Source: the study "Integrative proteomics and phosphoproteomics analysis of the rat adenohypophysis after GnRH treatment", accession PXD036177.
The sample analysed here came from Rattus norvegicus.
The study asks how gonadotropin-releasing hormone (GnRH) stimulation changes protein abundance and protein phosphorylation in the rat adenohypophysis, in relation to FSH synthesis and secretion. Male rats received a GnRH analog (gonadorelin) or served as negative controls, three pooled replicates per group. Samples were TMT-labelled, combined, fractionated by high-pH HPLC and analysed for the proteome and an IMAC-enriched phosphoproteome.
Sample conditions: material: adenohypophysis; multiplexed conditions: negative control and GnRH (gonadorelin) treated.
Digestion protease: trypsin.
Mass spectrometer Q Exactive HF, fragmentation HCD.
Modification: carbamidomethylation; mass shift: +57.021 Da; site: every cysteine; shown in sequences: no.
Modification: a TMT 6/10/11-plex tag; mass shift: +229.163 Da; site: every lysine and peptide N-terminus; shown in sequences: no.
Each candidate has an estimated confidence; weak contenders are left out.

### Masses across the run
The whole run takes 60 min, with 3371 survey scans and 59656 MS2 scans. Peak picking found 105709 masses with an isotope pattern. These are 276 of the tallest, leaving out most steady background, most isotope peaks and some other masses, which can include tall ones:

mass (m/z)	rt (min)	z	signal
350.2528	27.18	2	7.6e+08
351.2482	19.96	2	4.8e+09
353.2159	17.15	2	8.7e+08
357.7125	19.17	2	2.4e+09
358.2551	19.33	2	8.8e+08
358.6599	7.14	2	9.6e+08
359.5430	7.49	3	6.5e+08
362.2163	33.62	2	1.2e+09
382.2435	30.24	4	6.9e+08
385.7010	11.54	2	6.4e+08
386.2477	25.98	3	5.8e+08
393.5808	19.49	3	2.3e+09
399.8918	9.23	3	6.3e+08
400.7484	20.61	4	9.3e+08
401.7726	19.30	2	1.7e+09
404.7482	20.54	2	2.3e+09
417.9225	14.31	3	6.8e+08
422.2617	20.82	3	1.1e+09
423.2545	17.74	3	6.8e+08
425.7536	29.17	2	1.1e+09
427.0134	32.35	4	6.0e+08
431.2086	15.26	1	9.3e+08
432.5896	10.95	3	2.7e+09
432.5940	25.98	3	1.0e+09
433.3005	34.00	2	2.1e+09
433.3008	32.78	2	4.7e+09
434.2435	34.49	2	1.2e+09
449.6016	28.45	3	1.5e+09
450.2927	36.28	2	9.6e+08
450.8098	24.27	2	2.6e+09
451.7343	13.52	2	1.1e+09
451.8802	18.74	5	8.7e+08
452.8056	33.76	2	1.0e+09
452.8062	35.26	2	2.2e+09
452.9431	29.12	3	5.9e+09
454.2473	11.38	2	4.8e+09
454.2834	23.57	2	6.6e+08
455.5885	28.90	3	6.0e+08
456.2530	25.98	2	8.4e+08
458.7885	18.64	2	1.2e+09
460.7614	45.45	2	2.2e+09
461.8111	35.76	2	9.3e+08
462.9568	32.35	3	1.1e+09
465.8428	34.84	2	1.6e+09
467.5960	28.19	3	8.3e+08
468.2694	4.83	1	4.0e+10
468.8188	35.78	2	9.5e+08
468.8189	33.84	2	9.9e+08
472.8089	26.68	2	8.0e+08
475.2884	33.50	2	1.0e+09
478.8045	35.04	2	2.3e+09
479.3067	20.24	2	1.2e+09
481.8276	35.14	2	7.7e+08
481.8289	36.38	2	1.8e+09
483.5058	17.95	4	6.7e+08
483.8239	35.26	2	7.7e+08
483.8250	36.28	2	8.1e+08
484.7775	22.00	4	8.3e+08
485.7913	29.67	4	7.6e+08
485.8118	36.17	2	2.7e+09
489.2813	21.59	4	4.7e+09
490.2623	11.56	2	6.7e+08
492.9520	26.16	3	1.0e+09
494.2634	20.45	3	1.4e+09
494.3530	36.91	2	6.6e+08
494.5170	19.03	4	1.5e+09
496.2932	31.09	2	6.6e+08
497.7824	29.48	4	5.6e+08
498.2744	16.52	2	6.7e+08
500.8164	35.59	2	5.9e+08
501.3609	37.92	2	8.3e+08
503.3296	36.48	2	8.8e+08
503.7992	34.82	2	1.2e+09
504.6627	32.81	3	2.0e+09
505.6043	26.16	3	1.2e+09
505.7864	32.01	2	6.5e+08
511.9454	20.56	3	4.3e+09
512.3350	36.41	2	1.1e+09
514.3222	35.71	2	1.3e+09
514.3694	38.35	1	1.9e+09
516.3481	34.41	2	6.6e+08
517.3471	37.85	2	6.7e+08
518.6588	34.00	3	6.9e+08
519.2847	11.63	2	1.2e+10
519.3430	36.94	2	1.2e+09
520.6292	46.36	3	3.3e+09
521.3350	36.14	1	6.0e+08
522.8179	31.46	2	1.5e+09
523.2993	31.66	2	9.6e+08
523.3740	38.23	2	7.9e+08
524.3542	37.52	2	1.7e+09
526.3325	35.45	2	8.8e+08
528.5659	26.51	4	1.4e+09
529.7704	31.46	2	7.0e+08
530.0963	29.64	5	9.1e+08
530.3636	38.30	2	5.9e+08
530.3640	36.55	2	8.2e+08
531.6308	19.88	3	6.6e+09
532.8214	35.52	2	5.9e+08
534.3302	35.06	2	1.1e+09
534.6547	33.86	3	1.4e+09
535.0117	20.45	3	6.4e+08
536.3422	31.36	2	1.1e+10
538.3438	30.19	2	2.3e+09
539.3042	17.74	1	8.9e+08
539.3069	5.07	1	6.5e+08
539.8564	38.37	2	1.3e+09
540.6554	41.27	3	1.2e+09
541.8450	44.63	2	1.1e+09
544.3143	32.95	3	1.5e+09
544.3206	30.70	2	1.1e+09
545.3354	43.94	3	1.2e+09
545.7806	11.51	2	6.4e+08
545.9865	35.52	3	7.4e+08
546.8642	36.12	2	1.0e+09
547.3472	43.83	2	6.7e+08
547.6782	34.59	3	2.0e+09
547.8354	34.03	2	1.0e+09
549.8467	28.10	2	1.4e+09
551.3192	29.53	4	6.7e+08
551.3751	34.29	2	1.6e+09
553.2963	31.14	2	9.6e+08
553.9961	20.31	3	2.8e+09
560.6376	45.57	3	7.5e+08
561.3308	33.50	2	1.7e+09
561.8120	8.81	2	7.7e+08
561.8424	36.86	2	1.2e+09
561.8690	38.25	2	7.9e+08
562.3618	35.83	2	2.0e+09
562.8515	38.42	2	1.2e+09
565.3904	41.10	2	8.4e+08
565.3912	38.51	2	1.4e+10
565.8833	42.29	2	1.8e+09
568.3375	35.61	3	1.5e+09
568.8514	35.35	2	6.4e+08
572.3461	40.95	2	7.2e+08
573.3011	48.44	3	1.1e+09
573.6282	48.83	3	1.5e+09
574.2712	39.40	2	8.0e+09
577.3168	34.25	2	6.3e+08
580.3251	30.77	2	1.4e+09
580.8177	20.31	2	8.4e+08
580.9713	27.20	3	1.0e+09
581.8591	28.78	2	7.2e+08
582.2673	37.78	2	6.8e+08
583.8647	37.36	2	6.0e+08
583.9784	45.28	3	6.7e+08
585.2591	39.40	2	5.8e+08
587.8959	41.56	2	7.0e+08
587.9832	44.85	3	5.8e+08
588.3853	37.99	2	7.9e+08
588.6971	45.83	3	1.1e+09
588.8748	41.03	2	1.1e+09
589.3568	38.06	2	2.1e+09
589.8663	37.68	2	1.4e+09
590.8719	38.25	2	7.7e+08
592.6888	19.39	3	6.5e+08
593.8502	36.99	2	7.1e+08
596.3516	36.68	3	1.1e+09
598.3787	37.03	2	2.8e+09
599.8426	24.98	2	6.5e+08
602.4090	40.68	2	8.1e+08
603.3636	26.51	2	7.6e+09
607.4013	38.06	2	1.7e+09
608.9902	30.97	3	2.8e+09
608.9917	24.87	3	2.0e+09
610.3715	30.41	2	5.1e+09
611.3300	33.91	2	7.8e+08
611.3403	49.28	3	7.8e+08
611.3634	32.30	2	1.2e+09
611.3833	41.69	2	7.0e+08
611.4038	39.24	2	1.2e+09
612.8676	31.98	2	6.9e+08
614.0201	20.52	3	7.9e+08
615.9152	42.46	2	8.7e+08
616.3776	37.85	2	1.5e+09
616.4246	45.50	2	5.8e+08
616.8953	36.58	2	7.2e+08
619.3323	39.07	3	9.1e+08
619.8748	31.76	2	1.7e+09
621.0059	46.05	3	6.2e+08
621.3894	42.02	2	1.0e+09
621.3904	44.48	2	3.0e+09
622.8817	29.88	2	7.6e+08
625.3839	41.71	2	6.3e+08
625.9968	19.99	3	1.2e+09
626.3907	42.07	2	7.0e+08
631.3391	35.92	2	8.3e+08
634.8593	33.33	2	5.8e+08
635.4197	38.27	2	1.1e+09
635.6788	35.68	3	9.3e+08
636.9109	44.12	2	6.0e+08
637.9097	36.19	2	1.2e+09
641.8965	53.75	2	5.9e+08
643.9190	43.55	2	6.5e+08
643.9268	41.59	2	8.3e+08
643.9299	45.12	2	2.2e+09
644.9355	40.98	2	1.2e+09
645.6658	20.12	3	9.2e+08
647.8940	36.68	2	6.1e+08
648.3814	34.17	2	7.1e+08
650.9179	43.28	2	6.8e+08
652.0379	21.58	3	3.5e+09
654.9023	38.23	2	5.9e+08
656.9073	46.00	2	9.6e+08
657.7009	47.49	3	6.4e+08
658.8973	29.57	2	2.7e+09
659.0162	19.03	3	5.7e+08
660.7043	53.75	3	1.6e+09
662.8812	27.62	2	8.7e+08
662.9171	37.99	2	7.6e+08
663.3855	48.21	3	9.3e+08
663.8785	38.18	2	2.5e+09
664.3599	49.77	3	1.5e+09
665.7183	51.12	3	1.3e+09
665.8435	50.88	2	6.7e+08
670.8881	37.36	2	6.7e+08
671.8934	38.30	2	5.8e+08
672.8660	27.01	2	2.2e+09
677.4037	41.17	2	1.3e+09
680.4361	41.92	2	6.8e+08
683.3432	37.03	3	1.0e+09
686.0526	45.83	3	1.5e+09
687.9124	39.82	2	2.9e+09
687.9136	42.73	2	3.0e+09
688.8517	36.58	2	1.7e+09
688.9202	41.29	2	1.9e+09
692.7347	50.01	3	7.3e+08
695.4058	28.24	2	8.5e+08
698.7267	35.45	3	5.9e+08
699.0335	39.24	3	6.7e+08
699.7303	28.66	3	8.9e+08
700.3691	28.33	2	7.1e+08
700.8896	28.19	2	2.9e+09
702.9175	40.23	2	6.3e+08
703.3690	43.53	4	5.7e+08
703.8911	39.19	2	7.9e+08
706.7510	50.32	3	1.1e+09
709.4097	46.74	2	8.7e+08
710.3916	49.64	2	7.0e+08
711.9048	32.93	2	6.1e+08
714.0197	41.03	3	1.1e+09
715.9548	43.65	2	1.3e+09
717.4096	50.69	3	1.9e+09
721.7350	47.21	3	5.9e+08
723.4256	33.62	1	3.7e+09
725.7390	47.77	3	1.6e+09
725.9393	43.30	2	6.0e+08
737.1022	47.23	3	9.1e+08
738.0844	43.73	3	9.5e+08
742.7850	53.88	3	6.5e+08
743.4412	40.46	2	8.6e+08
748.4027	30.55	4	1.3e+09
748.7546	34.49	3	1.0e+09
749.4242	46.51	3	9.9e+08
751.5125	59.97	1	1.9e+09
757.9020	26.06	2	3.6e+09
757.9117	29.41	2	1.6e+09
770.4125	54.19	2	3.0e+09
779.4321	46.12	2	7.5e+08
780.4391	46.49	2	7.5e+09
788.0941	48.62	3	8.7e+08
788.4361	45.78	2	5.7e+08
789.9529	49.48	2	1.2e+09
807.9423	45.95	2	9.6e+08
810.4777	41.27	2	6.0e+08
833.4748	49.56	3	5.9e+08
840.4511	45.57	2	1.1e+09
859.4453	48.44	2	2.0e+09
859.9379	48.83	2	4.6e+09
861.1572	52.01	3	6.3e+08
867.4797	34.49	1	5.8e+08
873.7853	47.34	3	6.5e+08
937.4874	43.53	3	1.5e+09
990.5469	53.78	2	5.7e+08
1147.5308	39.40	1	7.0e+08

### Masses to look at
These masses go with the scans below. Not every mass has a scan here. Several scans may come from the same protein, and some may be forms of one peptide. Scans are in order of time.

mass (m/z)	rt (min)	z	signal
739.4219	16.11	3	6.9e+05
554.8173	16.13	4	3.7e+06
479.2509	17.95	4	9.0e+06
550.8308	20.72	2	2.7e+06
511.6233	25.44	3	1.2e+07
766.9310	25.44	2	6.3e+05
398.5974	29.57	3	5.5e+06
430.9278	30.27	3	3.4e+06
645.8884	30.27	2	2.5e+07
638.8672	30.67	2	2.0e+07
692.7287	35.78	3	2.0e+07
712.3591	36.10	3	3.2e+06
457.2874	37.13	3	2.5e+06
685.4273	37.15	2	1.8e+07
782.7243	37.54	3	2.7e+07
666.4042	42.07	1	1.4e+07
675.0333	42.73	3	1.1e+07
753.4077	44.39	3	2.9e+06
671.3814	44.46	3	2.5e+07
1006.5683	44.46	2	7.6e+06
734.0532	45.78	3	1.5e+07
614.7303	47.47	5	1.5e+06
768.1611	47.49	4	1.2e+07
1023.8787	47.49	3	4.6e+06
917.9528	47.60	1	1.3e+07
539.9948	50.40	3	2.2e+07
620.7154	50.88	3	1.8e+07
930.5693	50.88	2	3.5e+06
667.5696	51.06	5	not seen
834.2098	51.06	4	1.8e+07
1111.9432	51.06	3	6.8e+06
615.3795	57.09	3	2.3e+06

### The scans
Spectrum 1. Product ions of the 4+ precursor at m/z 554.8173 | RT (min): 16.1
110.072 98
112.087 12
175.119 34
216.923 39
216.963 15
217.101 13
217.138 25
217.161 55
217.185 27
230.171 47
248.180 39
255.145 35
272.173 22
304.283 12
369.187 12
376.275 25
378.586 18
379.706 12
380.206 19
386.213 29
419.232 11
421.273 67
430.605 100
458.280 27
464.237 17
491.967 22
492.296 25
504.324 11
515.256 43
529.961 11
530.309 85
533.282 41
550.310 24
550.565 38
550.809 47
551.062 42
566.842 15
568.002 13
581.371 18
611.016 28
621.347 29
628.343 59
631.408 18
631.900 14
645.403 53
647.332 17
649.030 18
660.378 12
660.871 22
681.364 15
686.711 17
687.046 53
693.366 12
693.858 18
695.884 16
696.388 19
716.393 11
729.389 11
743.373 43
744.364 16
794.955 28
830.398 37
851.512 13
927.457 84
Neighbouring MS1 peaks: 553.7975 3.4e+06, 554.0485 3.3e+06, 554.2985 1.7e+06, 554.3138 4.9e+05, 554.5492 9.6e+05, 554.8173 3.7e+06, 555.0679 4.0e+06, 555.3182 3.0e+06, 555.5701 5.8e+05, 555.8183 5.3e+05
Peptide candidates: {"KKGCQPSDIENPR": 0.99}
Source protein: a variant or close relative of Integrin beta-1 (Itgb1, P49134)
Fragment matches: Imm-R-17 112.087, y1 175.119, whole tag 230.171, y2-17 255.145, y2 272.173, y3-17 369.187, y3 386.213, b5(3+) 430.605, y8(2+) 464.237, b7(3+) 491.967, y4 515.256, b8(3+) 530.309, precursor-18(4+) 550.310, precursor-17(4+) 550.565, b9(3+) 568.002, b4(2+) 581.371, b10(3+) 611.016, y5 628.343, b5(2+) 645.403, b11(3+) 649.030, y6 743.373, b8(2+) 794.955, y7 830.398, b9(2+) 851.512, y8 927.457

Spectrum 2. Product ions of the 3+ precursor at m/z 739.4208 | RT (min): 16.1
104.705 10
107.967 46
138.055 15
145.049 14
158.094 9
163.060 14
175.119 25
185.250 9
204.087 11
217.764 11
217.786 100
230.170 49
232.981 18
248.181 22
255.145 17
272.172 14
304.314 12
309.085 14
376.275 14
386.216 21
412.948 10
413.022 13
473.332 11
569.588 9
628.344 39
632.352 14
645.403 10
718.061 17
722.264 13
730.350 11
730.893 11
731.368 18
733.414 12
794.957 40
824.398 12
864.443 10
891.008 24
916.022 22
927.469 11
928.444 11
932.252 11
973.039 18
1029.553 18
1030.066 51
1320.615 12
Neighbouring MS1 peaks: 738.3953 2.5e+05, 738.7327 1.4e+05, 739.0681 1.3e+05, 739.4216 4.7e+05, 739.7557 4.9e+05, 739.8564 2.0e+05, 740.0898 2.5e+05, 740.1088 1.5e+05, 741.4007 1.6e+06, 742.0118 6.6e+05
The same neutral mass as scan 1, in a different charge state and at about the same time. Shared peaks include scan 1's b5(2+), b8(2+), y1, y2, y3 and y5.
Peptide candidates: {"KKGCQPSDIENPR": 0.90}
Source protein: a variant or close relative of Integrin beta-1 (Itgb1, P49134)
Fragment matches: y1-17 158.094, y1 175.119, whole tag 230.170, y2-17 255.145, y2 272.172, y3 386.216, y5 628.344, b5(2+) 645.403, precursor-18(3+) 733.414, b8(2+) 794.957, b10(2+) 916.022, b11(2+) 973.039

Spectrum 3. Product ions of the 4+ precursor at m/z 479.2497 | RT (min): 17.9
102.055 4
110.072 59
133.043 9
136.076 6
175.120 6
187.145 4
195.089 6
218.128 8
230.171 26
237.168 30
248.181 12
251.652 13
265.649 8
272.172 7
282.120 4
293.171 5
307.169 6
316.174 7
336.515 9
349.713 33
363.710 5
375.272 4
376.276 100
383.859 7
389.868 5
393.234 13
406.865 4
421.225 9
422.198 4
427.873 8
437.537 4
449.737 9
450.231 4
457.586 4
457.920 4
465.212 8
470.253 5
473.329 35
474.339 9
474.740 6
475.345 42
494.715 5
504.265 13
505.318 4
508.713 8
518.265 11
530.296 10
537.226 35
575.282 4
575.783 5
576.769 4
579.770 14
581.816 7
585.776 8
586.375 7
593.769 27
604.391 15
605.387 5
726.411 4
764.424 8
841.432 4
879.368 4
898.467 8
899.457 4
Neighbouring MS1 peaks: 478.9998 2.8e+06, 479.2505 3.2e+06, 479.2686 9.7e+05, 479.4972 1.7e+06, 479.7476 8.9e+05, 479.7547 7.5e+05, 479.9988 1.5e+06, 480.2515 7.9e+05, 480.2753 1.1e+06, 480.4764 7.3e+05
Peptide candidates: {"CNCQSHGIPASPK": 0.99}
Source protein: Integrin beta-1 (Itgb1, P49134)
Fragment matches: Imm-H 110.072, Imm-C(cam) 133.043, int(HG) 195.089, whole tag 230.171, y2(2+) 237.168, y3-17(2+) 272.172, int(SHG) 282.120, y1 376.276, y2 473.329, precursor-18(4+) 474.740, b6(2+) 508.713, b7(2+) 537.226, b8(2+) 593.769, b5 879.368

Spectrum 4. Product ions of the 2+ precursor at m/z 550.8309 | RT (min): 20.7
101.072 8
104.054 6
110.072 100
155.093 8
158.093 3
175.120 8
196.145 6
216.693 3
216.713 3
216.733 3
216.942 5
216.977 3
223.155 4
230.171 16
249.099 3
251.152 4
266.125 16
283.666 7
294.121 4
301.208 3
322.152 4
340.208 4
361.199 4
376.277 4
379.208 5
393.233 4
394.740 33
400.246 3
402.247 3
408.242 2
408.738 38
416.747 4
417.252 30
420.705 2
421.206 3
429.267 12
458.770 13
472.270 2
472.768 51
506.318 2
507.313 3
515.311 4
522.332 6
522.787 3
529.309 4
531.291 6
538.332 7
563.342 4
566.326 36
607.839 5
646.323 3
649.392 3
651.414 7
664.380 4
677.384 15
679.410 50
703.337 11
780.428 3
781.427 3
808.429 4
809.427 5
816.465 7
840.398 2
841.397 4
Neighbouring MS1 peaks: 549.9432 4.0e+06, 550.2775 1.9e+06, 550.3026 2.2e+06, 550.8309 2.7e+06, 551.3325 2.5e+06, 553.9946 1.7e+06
Peptide candidates: not identified

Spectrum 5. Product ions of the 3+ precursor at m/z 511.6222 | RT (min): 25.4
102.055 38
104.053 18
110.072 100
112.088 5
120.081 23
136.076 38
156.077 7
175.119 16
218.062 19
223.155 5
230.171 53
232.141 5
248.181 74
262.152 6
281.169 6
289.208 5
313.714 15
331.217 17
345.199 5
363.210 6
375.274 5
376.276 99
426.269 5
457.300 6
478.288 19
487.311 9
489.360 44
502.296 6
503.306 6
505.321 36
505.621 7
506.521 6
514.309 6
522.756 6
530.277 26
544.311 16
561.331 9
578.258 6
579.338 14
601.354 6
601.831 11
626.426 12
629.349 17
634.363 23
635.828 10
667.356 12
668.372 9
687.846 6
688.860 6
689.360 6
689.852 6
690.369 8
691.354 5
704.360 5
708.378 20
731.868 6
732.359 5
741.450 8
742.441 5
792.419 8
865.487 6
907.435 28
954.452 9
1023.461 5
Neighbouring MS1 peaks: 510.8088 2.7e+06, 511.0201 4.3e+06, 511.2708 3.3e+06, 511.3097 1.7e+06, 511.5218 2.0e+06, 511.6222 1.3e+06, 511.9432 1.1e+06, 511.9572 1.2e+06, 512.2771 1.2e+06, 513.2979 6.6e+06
Peptide candidates: {"DGQVYDHLK": 0.99}
Source protein: N-acylglucosamine 2-epimerase (Renbp, A6KRT2)
Fragment matches: Imm-H 110.072, Imm-Y 136.076, whole tag 230.171, y3(2+) 313.714, b1 345.199, y1 376.276, y2 489.360, y6(2+) 502.296, precursor-18(3+) 505.621, b7(2+) 522.756, b3 530.277, a4 601.354, y3 626.426, b4 629.349, y4 741.450, b5 792.419, b6 907.435

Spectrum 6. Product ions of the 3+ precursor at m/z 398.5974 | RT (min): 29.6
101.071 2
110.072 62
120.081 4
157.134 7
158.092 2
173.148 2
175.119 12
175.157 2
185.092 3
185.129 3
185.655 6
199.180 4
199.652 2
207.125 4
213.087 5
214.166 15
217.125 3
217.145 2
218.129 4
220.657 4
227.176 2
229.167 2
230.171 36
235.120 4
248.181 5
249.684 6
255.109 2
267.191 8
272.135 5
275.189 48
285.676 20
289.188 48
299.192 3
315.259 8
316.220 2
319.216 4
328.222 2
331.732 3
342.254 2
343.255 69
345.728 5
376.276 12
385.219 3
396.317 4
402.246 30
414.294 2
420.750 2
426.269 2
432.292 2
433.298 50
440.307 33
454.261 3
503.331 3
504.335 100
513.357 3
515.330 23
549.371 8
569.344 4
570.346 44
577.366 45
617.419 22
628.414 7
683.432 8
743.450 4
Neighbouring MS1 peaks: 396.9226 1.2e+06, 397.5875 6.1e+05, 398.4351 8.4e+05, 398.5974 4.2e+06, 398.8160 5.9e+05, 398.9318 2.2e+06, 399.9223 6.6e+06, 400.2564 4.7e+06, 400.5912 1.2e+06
Peptide candidates: {"IPHLAGK": 0.99}
Source protein: Stromal interaction molecule 1 (Stim1, P84903)
Fragment matches: Imm-H 110.072, int(LA-28) 157.134, int(LA) 185.129, int(PH-28) 207.125, whole tag 230.171, int(PH) 235.120, b3(2+) 289.188, a1 315.259, b1 343.255, b4(2+) 345.728, y1 376.276, y6(2+) 426.269, y2 433.298, b2 440.307, y3 504.335, a3 549.371, b3 577.366, y4 617.419

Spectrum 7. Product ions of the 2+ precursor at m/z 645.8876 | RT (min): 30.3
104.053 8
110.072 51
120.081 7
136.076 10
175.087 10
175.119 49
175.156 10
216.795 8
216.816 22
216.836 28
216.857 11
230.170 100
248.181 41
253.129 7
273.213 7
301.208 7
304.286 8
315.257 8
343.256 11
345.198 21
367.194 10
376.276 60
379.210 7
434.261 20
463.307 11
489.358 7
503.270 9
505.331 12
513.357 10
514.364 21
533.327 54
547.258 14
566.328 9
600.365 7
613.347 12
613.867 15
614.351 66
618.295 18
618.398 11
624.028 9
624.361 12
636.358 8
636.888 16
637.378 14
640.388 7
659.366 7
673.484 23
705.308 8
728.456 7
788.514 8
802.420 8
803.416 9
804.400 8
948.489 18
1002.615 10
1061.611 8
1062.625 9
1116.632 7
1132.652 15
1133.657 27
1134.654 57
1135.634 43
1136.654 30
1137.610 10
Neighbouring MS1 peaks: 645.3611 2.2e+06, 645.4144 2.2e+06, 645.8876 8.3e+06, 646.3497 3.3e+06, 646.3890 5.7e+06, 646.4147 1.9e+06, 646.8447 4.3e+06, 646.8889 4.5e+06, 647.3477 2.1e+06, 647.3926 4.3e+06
Peptide candidates: {"GSEDALLK": 0.90}
Source protein: Serum response factor-binding protein 1 (Srfbp1, Q66H19)
Fragment matches: whole tag 230.170, y1 376.276, y2 489.358, b3 503.270, b4 618.295, precursor-18(2+) 636.888, precursor-17(2+) 637.378, y4 673.484, y5 788.514, b6 802.420

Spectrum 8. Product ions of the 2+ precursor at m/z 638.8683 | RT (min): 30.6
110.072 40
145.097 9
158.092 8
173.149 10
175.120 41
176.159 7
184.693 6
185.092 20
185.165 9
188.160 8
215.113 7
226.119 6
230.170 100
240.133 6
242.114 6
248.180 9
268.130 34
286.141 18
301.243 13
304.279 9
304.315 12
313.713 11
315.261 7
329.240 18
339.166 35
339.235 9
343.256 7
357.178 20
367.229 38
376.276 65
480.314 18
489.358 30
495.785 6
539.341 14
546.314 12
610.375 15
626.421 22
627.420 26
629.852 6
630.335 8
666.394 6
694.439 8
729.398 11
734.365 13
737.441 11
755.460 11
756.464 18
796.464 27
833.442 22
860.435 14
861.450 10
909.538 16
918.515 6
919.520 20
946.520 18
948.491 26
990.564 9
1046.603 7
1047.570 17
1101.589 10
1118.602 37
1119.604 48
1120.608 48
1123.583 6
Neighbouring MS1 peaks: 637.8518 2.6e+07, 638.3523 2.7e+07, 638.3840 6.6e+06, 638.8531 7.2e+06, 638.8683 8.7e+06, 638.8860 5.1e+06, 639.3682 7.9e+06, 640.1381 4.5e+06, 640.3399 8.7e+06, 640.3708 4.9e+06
Peptide candidates: {"VSSACVLVGR": 0.99}
Source protein: Protein FAM234A (Fam234a, Q5M7W6)
Fragment matches: y1-17 158.092, y1 175.120, y2-17 215.113, whole tag 230.170, a1 301.243, b1 329.240, precursor-18(2+) 629.852, b5 734.365, b6 833.442, y8 861.450, b7 946.520, y9 948.491

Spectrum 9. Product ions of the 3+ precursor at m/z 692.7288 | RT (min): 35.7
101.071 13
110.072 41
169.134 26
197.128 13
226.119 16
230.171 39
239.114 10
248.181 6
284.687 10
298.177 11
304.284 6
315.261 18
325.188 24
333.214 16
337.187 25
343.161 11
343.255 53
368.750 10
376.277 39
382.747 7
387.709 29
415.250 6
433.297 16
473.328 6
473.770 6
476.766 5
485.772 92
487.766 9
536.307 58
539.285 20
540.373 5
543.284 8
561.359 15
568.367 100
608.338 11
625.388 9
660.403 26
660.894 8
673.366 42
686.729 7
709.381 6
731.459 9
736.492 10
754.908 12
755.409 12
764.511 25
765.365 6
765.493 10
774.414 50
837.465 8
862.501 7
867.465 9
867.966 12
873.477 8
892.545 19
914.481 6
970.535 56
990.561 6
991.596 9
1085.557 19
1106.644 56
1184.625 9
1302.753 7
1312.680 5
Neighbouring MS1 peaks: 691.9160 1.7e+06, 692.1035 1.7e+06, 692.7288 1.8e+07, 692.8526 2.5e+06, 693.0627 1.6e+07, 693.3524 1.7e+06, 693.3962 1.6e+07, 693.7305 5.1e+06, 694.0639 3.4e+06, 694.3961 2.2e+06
Peptide candidates: {"LPQPVQVDPVTHCK": 0.99}
Source protein: Integrin beta-1 (Itgb1, P49134)
Fragment matches: Imm-Q 101.071, Imm-H 110.072, int(PV-28) 169.134, int(PV) 197.128, int(PQ) 226.119, whole tag 230.171, int(TH) 239.114, int(PVT) 298.177, a1 315.261, int(QPV) 325.188, y3(2+) 337.187, int(QVD) 343.161, b1 343.255, y1 376.277, y4(2+) 387.709, y6-18(2+) 476.766, y6(2+) 485.772, y2 536.307, int(PVQVD) 539.285, a3 540.373, y7(2+) 543.284, b3 568.367, y3 673.366, precursor-18(3+) 686.729, y11(2+) 754.908, y11(2+) iso1 755.409, y4 774.414, y13(2+) 867.465, y13(2+) iso1 867.966, y5 873.477, b6 892.545, y6 970.535, y7 1085.557, b8 1106.644, y8 1184.625, b10 1302.753, y9 1312.680
Another precursor seems to contribute: GQPLPDHLQMAVQGK [z=3] - b2 415.250, y2 433.297, y3 561.359, b4 625.388, y5 731.459, b6 837.465, y6 862.501, y7 990.561

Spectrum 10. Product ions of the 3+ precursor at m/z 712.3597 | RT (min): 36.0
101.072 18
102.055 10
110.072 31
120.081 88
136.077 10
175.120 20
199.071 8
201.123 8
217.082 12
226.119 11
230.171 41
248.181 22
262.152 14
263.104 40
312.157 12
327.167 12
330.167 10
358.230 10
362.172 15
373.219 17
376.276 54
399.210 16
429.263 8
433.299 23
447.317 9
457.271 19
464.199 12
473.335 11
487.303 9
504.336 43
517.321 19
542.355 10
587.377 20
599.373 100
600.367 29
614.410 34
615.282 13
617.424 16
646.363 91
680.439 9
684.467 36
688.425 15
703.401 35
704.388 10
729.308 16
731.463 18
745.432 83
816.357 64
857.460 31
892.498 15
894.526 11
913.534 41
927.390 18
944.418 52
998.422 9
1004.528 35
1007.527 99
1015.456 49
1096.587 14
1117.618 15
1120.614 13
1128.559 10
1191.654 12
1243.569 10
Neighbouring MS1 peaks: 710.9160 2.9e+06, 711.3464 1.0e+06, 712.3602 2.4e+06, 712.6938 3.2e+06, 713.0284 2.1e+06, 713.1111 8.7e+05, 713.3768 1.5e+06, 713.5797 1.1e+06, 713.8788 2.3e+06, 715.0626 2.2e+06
Peptide candidates: {"STVEVFDLAQSNSEHSR": 0.99}
Source protein: Phosphoribosylformylglycinamidine synthase (Pfas, D4AB17)
Fragment matches: Imm-Q 101.072, Imm-E 102.055, Imm-H 110.072, Imm-F 120.081, y1 175.120, int(SE-18) 199.071, int(TV) 201.123, int(SE) 217.082, whole tag 230.171, y2 262.152, int(FD) 263.104, int(TVE-18) 312.157, int(TVE) 330.167, int(VFD) 362.172, y3 399.210, y8-17(2+) 464.199, b3 517.321, y5 615.282, b4 646.363, b5 745.432, y7 816.357, b6 892.498, y8-17 927.390, y8 944.418, y9-17 998.422, b7 1007.527, y9 1015.456, b8 1120.614, b9 1191.654, y11 1243.569

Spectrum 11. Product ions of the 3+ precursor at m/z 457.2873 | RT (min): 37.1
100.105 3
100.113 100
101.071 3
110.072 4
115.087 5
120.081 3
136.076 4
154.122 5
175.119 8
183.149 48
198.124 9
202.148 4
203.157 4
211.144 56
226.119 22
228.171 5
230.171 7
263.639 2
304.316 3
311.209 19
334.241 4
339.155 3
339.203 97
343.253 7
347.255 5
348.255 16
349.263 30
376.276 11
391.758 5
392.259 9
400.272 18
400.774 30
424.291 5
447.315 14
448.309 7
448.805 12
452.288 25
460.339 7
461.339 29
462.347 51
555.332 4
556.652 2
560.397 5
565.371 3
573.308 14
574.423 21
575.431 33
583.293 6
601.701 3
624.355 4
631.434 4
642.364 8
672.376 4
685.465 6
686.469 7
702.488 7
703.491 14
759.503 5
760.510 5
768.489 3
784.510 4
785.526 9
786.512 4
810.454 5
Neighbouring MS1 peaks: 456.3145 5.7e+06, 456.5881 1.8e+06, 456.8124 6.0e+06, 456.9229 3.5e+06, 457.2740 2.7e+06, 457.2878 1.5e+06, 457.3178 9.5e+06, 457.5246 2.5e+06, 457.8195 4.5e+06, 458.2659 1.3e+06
Peptide candidates: {"LPDSPALAK": 0.90}
Source protein: Stromal interaction molecule 1 (Stim1, P84903)
Fragment matches: whole tag 230.171, b1 343.253, y1 376.276, y2 447.315, b3 555.332, y3 560.397, b4-18 624.355, y4 631.434, b4 642.364, b6 810.454

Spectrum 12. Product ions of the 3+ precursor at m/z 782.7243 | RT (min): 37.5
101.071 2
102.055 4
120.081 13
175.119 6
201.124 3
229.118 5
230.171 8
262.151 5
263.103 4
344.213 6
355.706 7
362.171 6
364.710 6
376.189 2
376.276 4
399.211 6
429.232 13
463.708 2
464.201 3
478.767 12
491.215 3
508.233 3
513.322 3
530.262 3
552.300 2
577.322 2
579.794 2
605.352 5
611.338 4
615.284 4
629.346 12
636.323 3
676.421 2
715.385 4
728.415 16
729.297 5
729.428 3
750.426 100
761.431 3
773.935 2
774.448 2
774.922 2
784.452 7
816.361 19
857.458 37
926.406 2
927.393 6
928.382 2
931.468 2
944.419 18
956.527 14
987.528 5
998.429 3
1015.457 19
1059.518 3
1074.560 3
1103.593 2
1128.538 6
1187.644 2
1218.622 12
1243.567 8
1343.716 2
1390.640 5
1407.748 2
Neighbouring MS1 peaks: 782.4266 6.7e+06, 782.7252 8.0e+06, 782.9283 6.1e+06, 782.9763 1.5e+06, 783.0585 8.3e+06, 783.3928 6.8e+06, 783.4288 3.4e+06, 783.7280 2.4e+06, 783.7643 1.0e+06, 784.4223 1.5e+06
Compared with scan 10, this peptide measures about 211.09 Da heavier. Recurring here: scan 10's y1, y2, y3, y5, y7, y8, y9 and y11. Shifted by that mass: that scan's b3 to 728.415 (b5 here), b4 to 857.458 (b6 here), b5 to 956.527 (b7 here), b6 to 1103.593 (b8 here), b7 to 1218.622 (b9 here).
Peptide candidates: {"NPSTVEVFDLAQSNSEHSR": 0.99}
Source protein: Phosphoribosylformylglycinamidine synthase (Pfas, D4AB17)
Fragment matches: Imm-Q 101.071, Imm-E 102.055, Imm-F 120.081, y1 175.119, int(TV) 201.124, int(VE) 229.118, whole tag 230.171, y2 262.151, int(FD) 263.103, b1 344.213, int(VFD) 362.171, int(EVF) 376.189, y3 399.211, int(TVEV) 429.232, y8-18(2+) 463.708, y8-17(2+) 464.201, int(EVFD) 491.215, y9(2+) 508.233, b4-18 611.338, y5 615.284, b4 629.346, b5 728.415, y7 816.361, b6 857.458, y8-18 926.406, y8-17 927.393, y8 944.419, b7 956.527, y9-17 998.429, y9 1015.457, b8 1103.593, y10 1128.538, b9 1218.622, y11 1243.567, y12 1390.640

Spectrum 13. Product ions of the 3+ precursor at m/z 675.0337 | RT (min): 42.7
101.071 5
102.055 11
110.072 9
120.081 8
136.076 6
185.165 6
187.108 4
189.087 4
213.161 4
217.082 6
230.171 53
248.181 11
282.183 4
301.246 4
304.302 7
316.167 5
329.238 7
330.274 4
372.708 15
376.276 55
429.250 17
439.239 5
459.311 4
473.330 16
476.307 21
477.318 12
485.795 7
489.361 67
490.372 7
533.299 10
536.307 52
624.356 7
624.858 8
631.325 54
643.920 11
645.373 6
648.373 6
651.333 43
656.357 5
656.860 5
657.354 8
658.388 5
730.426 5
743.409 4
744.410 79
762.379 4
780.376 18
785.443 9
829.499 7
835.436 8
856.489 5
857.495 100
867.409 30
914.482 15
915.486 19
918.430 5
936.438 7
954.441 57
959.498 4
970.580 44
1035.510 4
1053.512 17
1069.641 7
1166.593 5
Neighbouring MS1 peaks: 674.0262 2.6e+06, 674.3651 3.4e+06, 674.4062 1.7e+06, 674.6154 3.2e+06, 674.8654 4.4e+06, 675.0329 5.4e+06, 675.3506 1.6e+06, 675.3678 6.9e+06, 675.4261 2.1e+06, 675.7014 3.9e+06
Peptide candidates: {"TGQDLLLVSSEDCK": 0.99}
Source protein: Protein FAM234A (Fam234a, Q5M7W6)
Fragment matches: Imm-Q 101.071, Imm-E 102.055, int(LV-28) 185.165, int(VS) 187.108, int(SE-28) 189.087, int(LV) 213.161, int(SE) 217.082, whole tag 230.171, y1 376.276, y2 536.307, b4 631.325, y3 651.333, b5 744.410, y4 780.376, a6 829.499, b6 857.495, y5 867.409, y6-18 936.438, y6 954.441, b7 970.580, y7 1053.512, b8 1069.641, y8 1166.593

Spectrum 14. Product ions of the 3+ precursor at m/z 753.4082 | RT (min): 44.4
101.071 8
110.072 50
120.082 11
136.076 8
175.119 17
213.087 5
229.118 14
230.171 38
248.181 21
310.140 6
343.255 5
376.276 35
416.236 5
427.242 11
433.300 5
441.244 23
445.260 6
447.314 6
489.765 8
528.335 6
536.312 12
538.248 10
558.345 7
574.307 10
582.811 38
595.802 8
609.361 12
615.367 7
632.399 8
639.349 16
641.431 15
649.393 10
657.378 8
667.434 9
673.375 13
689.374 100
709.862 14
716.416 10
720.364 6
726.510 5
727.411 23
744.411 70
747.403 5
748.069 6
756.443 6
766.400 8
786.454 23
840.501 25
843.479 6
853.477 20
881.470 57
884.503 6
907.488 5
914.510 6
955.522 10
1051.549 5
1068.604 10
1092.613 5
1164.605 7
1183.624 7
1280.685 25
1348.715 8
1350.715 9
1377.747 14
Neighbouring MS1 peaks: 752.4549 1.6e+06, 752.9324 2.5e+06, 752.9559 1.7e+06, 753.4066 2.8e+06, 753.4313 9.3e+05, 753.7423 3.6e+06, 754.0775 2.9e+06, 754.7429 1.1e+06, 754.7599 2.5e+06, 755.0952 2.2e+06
Peptide candidates: {"SQLGEHPPDLDLPENLVR": 0.99}
Source protein: Phosphoribosylformylglycinamidine synthase (Pfas, D4AB17)
Fragment matches: Imm-Q 101.071, Imm-H 110.072, y1 175.119, int(PD) 213.087, int(DL) 229.118, whole tag 230.171, int(PPD) 310.140, b6(2+) 441.244, b2 445.260, b7(2+) 489.765, int(PPDLD) 538.248, b3 558.345, b9(2+) 595.802, b4 615.367, y12(2+) 689.374, b11(2+) 709.862, a5 716.416, y6 727.411, b5 744.411, precursor-18(3+) 747.403, b12(2+) 766.400, y7 840.501, a6 853.477, b6 881.470, y16(2+) 907.488, y8 955.522, y9 1068.604, y10 1183.624, y11 1280.685, y12 1377.747

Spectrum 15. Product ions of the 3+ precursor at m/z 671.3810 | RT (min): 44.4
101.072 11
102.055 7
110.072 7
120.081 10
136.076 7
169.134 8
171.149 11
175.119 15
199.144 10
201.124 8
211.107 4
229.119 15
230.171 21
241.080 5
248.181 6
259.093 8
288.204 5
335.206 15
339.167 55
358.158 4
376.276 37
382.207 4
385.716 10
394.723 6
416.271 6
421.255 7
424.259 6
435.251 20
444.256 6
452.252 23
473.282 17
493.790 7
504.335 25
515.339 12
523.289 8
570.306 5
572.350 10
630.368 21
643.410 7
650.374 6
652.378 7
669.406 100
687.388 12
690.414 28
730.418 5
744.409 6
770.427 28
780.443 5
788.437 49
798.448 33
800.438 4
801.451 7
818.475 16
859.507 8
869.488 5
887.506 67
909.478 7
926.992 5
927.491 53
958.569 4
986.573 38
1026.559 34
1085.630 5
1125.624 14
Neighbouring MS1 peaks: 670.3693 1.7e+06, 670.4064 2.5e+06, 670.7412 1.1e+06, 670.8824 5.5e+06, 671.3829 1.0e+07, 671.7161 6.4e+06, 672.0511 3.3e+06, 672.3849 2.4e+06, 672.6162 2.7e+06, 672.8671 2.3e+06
Peptide candidates: {"VSVN[Deamidated]GTVVVEEPVGQLR": 0.99}
Source protein: Phosphoribosylformylglycinamidine synthase (Pfas, D4AB17)
Fragment matches: Imm-Q 101.072, Imm-E 102.055, int(VV-28) 171.149, y1 175.119, int(VV) 199.144, int(TV) 201.124, int(VE-18) 211.107, int(VE) 229.119, whole tag 230.171, int(EE-18) 241.080, int(EE) 259.093, y2 288.204, y6(2+) 335.206, int(PVGQ) 382.207, b2 416.271, y4 473.282, b3 515.339, y5 572.350, b4 630.368, y6-17 652.378, y6 669.406, b5 687.388, b6-18 770.427, y7-18 780.443, b6 788.437, y7 798.448, a7 859.507, b7-18 869.488, b7 887.506, y8-18 909.478, y8 927.491, b8 986.573, y9 1026.559, y10 1125.624

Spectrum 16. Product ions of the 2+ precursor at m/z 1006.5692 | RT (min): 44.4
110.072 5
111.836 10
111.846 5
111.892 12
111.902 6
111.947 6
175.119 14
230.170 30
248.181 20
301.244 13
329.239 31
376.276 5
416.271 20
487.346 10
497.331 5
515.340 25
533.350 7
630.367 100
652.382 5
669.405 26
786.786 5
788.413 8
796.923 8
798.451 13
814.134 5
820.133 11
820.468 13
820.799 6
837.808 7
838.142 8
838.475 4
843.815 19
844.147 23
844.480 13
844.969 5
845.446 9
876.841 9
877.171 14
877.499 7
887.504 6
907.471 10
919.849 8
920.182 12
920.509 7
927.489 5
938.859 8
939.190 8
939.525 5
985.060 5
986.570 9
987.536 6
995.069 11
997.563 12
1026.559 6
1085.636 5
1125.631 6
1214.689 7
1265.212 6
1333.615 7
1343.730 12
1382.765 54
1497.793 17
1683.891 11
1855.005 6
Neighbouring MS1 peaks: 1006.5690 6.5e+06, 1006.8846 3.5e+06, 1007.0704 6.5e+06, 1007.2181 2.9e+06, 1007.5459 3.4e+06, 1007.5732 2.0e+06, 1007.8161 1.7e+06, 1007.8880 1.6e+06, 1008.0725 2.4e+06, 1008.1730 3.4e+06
The same neutral mass as scan 15, in a different charge state and at about the same time. Shared peaks include that scan's b7, b8, y1, y6, y7, y8, y9 and y10.
Peptide candidates: {"VSVN[Deamidated]GTVVVEEPVGQLR": 0.99}
Source protein: Phosphoribosylformylglycinamidine synthase (Pfas, D4AB17)
Fragment matches: y1 175.119, whole tag 230.170, a1 301.244, b1 329.239, b2 416.271, a3 487.346, b3-18 497.331, b3 515.340, b4 630.367, y6-17 652.382, y6 669.405, y7 798.451, b7 887.504, y8 927.489, b8 986.570, precursor-18(2+) 997.563, y9 1026.559, b9 1085.636, y10 1125.631, b10 1214.689, b11 1343.730, y13 1382.765, y14 1497.793, y16 1683.891

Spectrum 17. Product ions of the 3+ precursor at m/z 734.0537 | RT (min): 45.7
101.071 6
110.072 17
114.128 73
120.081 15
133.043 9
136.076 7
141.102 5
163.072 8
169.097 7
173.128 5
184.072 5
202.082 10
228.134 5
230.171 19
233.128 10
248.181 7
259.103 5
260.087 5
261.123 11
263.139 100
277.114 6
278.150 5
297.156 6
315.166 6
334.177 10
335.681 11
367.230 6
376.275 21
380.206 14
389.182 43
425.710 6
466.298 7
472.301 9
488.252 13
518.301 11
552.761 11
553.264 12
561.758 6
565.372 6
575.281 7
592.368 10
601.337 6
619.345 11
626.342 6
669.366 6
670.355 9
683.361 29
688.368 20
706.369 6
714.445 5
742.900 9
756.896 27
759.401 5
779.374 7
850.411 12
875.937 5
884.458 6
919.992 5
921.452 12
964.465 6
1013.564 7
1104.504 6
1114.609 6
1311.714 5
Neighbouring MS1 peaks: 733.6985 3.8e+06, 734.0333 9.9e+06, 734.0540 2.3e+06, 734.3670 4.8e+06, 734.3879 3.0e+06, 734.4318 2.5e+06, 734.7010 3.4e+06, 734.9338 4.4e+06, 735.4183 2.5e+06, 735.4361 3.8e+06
Peptide candidates: {"HVVFTAETHNFPTGVAPF": 0.99}
Source protein: Phosphoribosylformylglycinamidine synthase (Pfas, D4AB17)
Fragment matches: Imm-H 110.072, Imm-F 120.081, int(GVA) 228.134, whole tag 230.171, y2 263.139, y3 334.177, b1 367.230, b2 466.298, b3 565.372, b9(2+) 626.342, y7-18 670.355, b10(2+) 683.361, y7 688.368, b11(2+) 756.896, b14-17(2+) 875.937, b14(2+) 884.458, b7 1013.564, b8 1114.609

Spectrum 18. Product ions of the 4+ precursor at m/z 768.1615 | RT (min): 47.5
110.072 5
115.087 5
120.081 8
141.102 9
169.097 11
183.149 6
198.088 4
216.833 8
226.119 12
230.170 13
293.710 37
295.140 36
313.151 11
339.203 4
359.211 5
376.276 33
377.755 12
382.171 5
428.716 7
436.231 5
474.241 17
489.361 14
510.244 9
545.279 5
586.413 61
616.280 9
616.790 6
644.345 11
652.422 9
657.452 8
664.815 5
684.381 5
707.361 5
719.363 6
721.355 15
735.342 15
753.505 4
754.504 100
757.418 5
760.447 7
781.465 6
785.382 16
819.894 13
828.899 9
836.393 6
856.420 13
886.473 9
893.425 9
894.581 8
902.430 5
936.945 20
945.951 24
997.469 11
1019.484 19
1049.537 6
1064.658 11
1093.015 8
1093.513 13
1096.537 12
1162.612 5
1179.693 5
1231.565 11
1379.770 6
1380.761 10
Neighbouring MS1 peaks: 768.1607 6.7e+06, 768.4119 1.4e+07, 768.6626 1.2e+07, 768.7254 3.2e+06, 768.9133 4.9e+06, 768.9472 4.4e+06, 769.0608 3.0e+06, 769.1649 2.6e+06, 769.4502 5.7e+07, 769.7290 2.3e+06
Peptide candidates: {"MTEQHYPDPIQSFSPQSIPAPLK": 0.99}
Source protein: Phosphoribosylformylglycinamidine synthase (Pfas, D4AB17)
Fragment matches: Imm-H 110.072, Imm-F 120.081, int(PA-28) 141.102, int(PA) 169.097, int(PQ) 226.119, whole tag 230.170, y3(2+) 293.710, int(SPQ-18) 295.140, int(SPQ) 313.151, int(PIQ) 339.203, y1 376.276, y5(2+) 377.755, b5(2+) 428.716, y2 489.361, b6(2+) 510.244, y3 586.413, b8(2+) 616.280, y4 657.452, b9(2+) 664.815, b4 719.363, b10(2+) 721.355, y5 754.504, b11(2+) 785.382, b12-18(2+) 819.894, b12(2+) 828.899, b5 856.420, b13-18(2+) 893.425, b13(2+) 902.430, b14-18(2+) 936.945, b14(2+) 945.951, b6 1019.484, b17-18(2+) 1093.015, b17-17(2+) 1093.513, b8 1231.565

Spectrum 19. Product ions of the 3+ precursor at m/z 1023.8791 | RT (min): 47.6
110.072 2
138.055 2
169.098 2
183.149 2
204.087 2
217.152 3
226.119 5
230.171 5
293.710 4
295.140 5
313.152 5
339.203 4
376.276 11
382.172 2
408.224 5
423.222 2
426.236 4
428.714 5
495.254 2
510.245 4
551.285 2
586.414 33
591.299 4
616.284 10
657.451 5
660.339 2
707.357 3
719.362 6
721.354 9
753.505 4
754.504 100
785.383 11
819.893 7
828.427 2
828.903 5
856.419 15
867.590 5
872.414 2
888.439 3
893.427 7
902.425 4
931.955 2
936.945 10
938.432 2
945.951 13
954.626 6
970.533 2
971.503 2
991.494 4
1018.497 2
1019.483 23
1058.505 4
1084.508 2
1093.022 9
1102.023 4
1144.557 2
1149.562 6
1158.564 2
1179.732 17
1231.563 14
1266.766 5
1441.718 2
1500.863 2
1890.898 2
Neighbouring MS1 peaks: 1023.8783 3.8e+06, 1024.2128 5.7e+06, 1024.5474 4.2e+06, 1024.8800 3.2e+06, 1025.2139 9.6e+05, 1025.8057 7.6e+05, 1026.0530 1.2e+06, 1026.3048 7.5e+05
Same neutral mass as scan 18, in a different charge state and at about the same time. The peaks in common include scan 18's b12(2+), b13(2+), b14(2+), y1, y3, y3(2+), y4 and y5.
Peptide candidates: {"MTEQHYPDPIQSFSPQSIPAPLK": 0.99}
Source protein: Phosphoribosylformylglycinamidine synthase (Pfas, D4AB17)
Fragment matches: Imm-H 110.072, int(PA) 169.098, int(PQ) 226.119, whole tag 230.171, y3(2+) 293.710, int(SPQ-18) 295.140, int(SPQ) 313.152, int(PIQ) 339.203, y1 376.276, int(PDPI) 423.222, int(PIQS) 426.236, b5(2+) 428.714, b6(2+) 510.245, int(PDPIQ) 551.285, y3 586.414, b3 591.299, b8(2+) 616.284, y4 657.451, int(PIQSFS) 660.339, b4 719.362, b10(2+) 721.354, y5 754.504, b11(2+) 785.383, b12-18(2+) 819.893, a5 828.427, b12(2+) 828.903, b5 856.419, y6 867.590, b13-18(2+) 893.427, b13(2+) 902.425, b14-18(2+) 936.945, b14(2+) 945.951, y7 954.626, a6 991.494, b6 1019.483, b16(2+) 1058.505, b17-18(2+) 1093.022, b17(2+) 1102.023, b18-18(2+) 1149.562, b18(2+) 1158.564, y9 1179.732, b8 1231.563, y10 1266.766, y12 1500.863, b14 1890.898

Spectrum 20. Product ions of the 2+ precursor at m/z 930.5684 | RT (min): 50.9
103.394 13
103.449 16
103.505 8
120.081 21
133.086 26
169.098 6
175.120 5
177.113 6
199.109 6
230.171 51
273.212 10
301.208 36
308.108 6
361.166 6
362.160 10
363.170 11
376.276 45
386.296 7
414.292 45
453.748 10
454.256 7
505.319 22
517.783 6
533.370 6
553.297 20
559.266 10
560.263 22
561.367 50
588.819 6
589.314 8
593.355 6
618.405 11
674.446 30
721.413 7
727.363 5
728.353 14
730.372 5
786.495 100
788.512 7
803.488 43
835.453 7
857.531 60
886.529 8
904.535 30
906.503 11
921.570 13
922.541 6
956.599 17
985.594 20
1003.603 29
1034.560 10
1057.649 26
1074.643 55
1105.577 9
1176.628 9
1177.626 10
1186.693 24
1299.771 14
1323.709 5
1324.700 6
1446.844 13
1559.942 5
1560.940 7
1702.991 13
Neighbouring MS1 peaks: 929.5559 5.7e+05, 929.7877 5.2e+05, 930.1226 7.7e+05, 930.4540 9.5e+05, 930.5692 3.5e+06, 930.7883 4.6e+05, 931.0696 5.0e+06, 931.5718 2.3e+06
Peptide candidates: {"ALFLETVAPAIEK": 0.99}
Source protein: Large ribosomal subunit protein mL41 (Mrpl41, Q5BJX1)
Fragment matches: Imm-F 120.081, int(AP) 169.098, whole tag 230.171, a1 273.212, b1 301.208, y1 376.276, a2 386.296, b2 414.292, y2 505.319, a3 533.370, b3 561.367, y3 618.405, b4 674.446, y5 786.495, b5 803.488, y6 857.531, b6-18 886.529, b6 904.535, precursor-18(2+) 921.570, y7 956.599, b7-18 985.594, b7 1003.603, y8 1057.649, b8 1074.643, y9 1186.693, y10 1299.771, y11 1446.844, y12 1559.942, y12 iso1 1560.940

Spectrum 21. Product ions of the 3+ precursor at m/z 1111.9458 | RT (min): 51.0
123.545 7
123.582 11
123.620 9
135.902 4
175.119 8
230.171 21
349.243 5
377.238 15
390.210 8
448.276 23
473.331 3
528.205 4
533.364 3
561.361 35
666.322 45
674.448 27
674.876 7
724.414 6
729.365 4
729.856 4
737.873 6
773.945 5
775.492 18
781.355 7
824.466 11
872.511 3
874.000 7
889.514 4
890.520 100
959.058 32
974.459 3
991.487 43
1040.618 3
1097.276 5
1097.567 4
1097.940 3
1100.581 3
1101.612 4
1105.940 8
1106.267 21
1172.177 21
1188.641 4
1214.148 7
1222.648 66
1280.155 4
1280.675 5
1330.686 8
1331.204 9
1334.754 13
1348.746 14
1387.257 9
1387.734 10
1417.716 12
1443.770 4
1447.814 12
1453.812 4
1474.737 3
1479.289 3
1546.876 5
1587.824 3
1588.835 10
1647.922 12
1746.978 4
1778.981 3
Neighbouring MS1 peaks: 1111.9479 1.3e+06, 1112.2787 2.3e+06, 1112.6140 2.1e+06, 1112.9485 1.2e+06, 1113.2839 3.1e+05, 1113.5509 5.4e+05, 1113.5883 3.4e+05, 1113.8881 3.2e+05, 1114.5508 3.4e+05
Peptide candidates: {"FAILTDPNSNDGLVTVVKPIDFETNR": 0.99}
Source protein: Cadherin-2 (Cdh2, Q9Z1Y3)
Fragment matches: y1 175.119, whole tag 230.171, a1 349.243, b1 377.238, y3 390.210, b2 448.276, int(PNSND) 528.205, a3 533.364, b3 561.361, y5 666.322, b4 674.448, y9(2+) 674.876, y10(2+) 724.414, y11(2+) 773.945, b5 775.492, y6 781.355, y12(2+) 824.466, b6-18 872.511, y13(2+) 874.000, b6 890.520, y15(2+) 959.058, y8-17 974.459, y8 991.487, b8 1101.612, precursor-18(3+) 1105.940, precursor-17(3+) 1106.267, b18(2+) 1172.177, b9 1188.641, y20-17(2+) 1214.148, y20(2+) 1222.648, y21(2+) 1280.155, y22(2+) 1330.686, b21(2+) 1334.754, y9 1348.746, b11 1417.716, y24(2+) 1443.770, y10 1447.814, b12 1474.737, y25(2+) 1479.289, y11 1546.876, b13 1587.824, y12 1647.922, y13 1746.978

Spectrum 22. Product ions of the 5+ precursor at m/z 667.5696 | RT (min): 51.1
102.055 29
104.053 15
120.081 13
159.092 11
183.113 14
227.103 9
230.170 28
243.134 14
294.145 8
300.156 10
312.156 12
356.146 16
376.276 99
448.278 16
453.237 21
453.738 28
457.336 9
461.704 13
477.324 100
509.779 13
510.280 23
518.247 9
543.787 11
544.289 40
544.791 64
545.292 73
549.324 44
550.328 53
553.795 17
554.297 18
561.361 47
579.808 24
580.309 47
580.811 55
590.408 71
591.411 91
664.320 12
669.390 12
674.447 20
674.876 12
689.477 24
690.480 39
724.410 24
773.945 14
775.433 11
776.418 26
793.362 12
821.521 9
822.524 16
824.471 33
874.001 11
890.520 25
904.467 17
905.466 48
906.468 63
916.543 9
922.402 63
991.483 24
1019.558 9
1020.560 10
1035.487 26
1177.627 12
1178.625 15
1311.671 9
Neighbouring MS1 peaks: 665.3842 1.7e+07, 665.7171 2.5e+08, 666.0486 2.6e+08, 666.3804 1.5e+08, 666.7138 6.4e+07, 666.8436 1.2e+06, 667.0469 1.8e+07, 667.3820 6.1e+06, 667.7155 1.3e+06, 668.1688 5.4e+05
The same neutral mass as scan 21, in a different charge state and at about the same time. Recurring here: that scan's b4, b6, y8, y9(2+), y10(2+), y11(2+), y12(2+) and y13(2+).
Peptide candidates: {"FAILTDPNSNDGLVTVVKPIDFETNR": 0.90}
Source protein: Cadherin-2 (Cdh2, Q9Z1Y3)
Fragment matches: Imm-E 102.055, Imm-F 120.081, whole tag 230.170, b2 448.278, b3 561.361, b4 674.447, y9(2+) 674.876, y10(2+) 724.410, y11(2+) 773.945, y12(2+) 824.471, y13(2+) 874.001, b6 890.520, y8 991.483

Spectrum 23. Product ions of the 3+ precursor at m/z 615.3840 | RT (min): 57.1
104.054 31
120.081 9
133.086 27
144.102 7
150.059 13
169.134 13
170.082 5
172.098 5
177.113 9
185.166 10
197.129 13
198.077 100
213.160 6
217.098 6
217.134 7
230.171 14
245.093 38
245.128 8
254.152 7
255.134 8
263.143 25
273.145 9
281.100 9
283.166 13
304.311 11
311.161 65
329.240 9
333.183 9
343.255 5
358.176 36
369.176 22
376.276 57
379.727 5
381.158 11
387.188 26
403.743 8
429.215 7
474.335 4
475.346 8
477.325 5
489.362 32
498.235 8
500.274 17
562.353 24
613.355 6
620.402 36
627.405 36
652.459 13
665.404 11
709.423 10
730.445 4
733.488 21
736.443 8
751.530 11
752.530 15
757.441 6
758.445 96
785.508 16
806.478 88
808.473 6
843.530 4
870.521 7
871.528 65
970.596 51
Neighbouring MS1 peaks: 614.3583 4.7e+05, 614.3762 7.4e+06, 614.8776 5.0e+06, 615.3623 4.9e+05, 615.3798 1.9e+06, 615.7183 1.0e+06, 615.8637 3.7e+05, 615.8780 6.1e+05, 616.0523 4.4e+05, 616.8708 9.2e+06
Peptide candidates: unknown

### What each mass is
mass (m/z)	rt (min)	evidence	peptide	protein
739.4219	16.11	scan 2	KKGCQPSDIENPR	a variant or close relative of Itgb1
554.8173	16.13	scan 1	KKGCQPSDIENPR	a variant or close relative of Itgb1
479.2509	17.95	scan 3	CNCQSHGIPASPK	Itgb1
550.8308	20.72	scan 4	unknown	-
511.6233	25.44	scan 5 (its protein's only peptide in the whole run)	DGQVYDHLK	Renbp (rests on one peptide)
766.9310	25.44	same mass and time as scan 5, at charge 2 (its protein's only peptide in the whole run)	DGQVYDHLK	Renbp (rests on one peptide)
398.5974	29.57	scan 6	IPHLAGK	Stim1
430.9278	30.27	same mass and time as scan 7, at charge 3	GSEDALLK	Srfbp1
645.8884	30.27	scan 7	GSEDALLK	Srfbp1
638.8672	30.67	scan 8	VSSACVLVGR	Fam234a
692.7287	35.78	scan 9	LPQPVQVDPVTHCK	Itgb1
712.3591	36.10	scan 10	STVEVFDLAQSNSEHSR	Pfas
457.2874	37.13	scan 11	LPDSPALAK	Stim1
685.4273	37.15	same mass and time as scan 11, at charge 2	LPDSPALAK	Stim1
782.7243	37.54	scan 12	NPSTVEVFDLAQSNSEHSR	Pfas
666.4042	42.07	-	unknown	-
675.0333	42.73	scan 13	TGQDLLLVSSEDCK	Fam234a
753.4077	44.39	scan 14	SQLGEHPPDLDLPENLVR	Pfas
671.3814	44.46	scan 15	VSVN[Deamidated]GTVVVEEPVGQLR	Pfas
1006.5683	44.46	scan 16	VSVN[Deamidated]GTVVVEEPVGQLR	Pfas
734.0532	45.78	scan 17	HVVFTAETHNFPTGVAPF	Pfas
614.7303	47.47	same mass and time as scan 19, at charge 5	MTEQHYPDPIQSFSPQSIPAPLK	Pfas
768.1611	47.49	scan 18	MTEQHYPDPIQSFSPQSIPAPLK	Pfas
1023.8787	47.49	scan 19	MTEQHYPDPIQSFSPQSIPAPLK	Pfas
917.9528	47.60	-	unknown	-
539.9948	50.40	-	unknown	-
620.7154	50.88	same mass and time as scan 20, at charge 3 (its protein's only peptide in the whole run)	ALFLETVAPAIEK	Mrpl41 (rests on one peptide)
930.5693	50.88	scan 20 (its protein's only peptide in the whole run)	ALFLETVAPAIEK	Mrpl41 (rests on one peptide)
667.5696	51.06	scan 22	FAILTDPNSNDGLVTVVKPIDFETNR	Cdh2
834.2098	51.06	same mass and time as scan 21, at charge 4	FAILTDPNSNDGLVTVVKPIDFETNR	Cdh2
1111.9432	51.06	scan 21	FAILTDPNSNDGLVTVVKPIDFETNR	Cdh2
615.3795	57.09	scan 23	unknown	-

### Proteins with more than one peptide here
- Scans 1, 2, 3 and 9: 3 peptides of Integrin beta-1 (Itgb1, P49134) or of its close relatives.
- Scans 6 and 11: 2 peptides of Stromal interaction molecule 1 (Stim1, P84903). These scans cover residues 572-580 and 644-650 of its 685 residues.
- Scans 8 and 13: 2 peptides of Protein FAM234A (Fam234a, Q5M7W6). These scans cover residues 172-181 and 338-351 of its 552 residues.
- Scans 10, 12, 14, 15, 16, 17, 18 and 19: 6 peptides of Phosphoribosylformylglycinamidine synthase (Pfas, D4AB17). These scans cover residues 149-171, 213-231, 303-320, 872-889 and 991-1007 of its 1337 residues.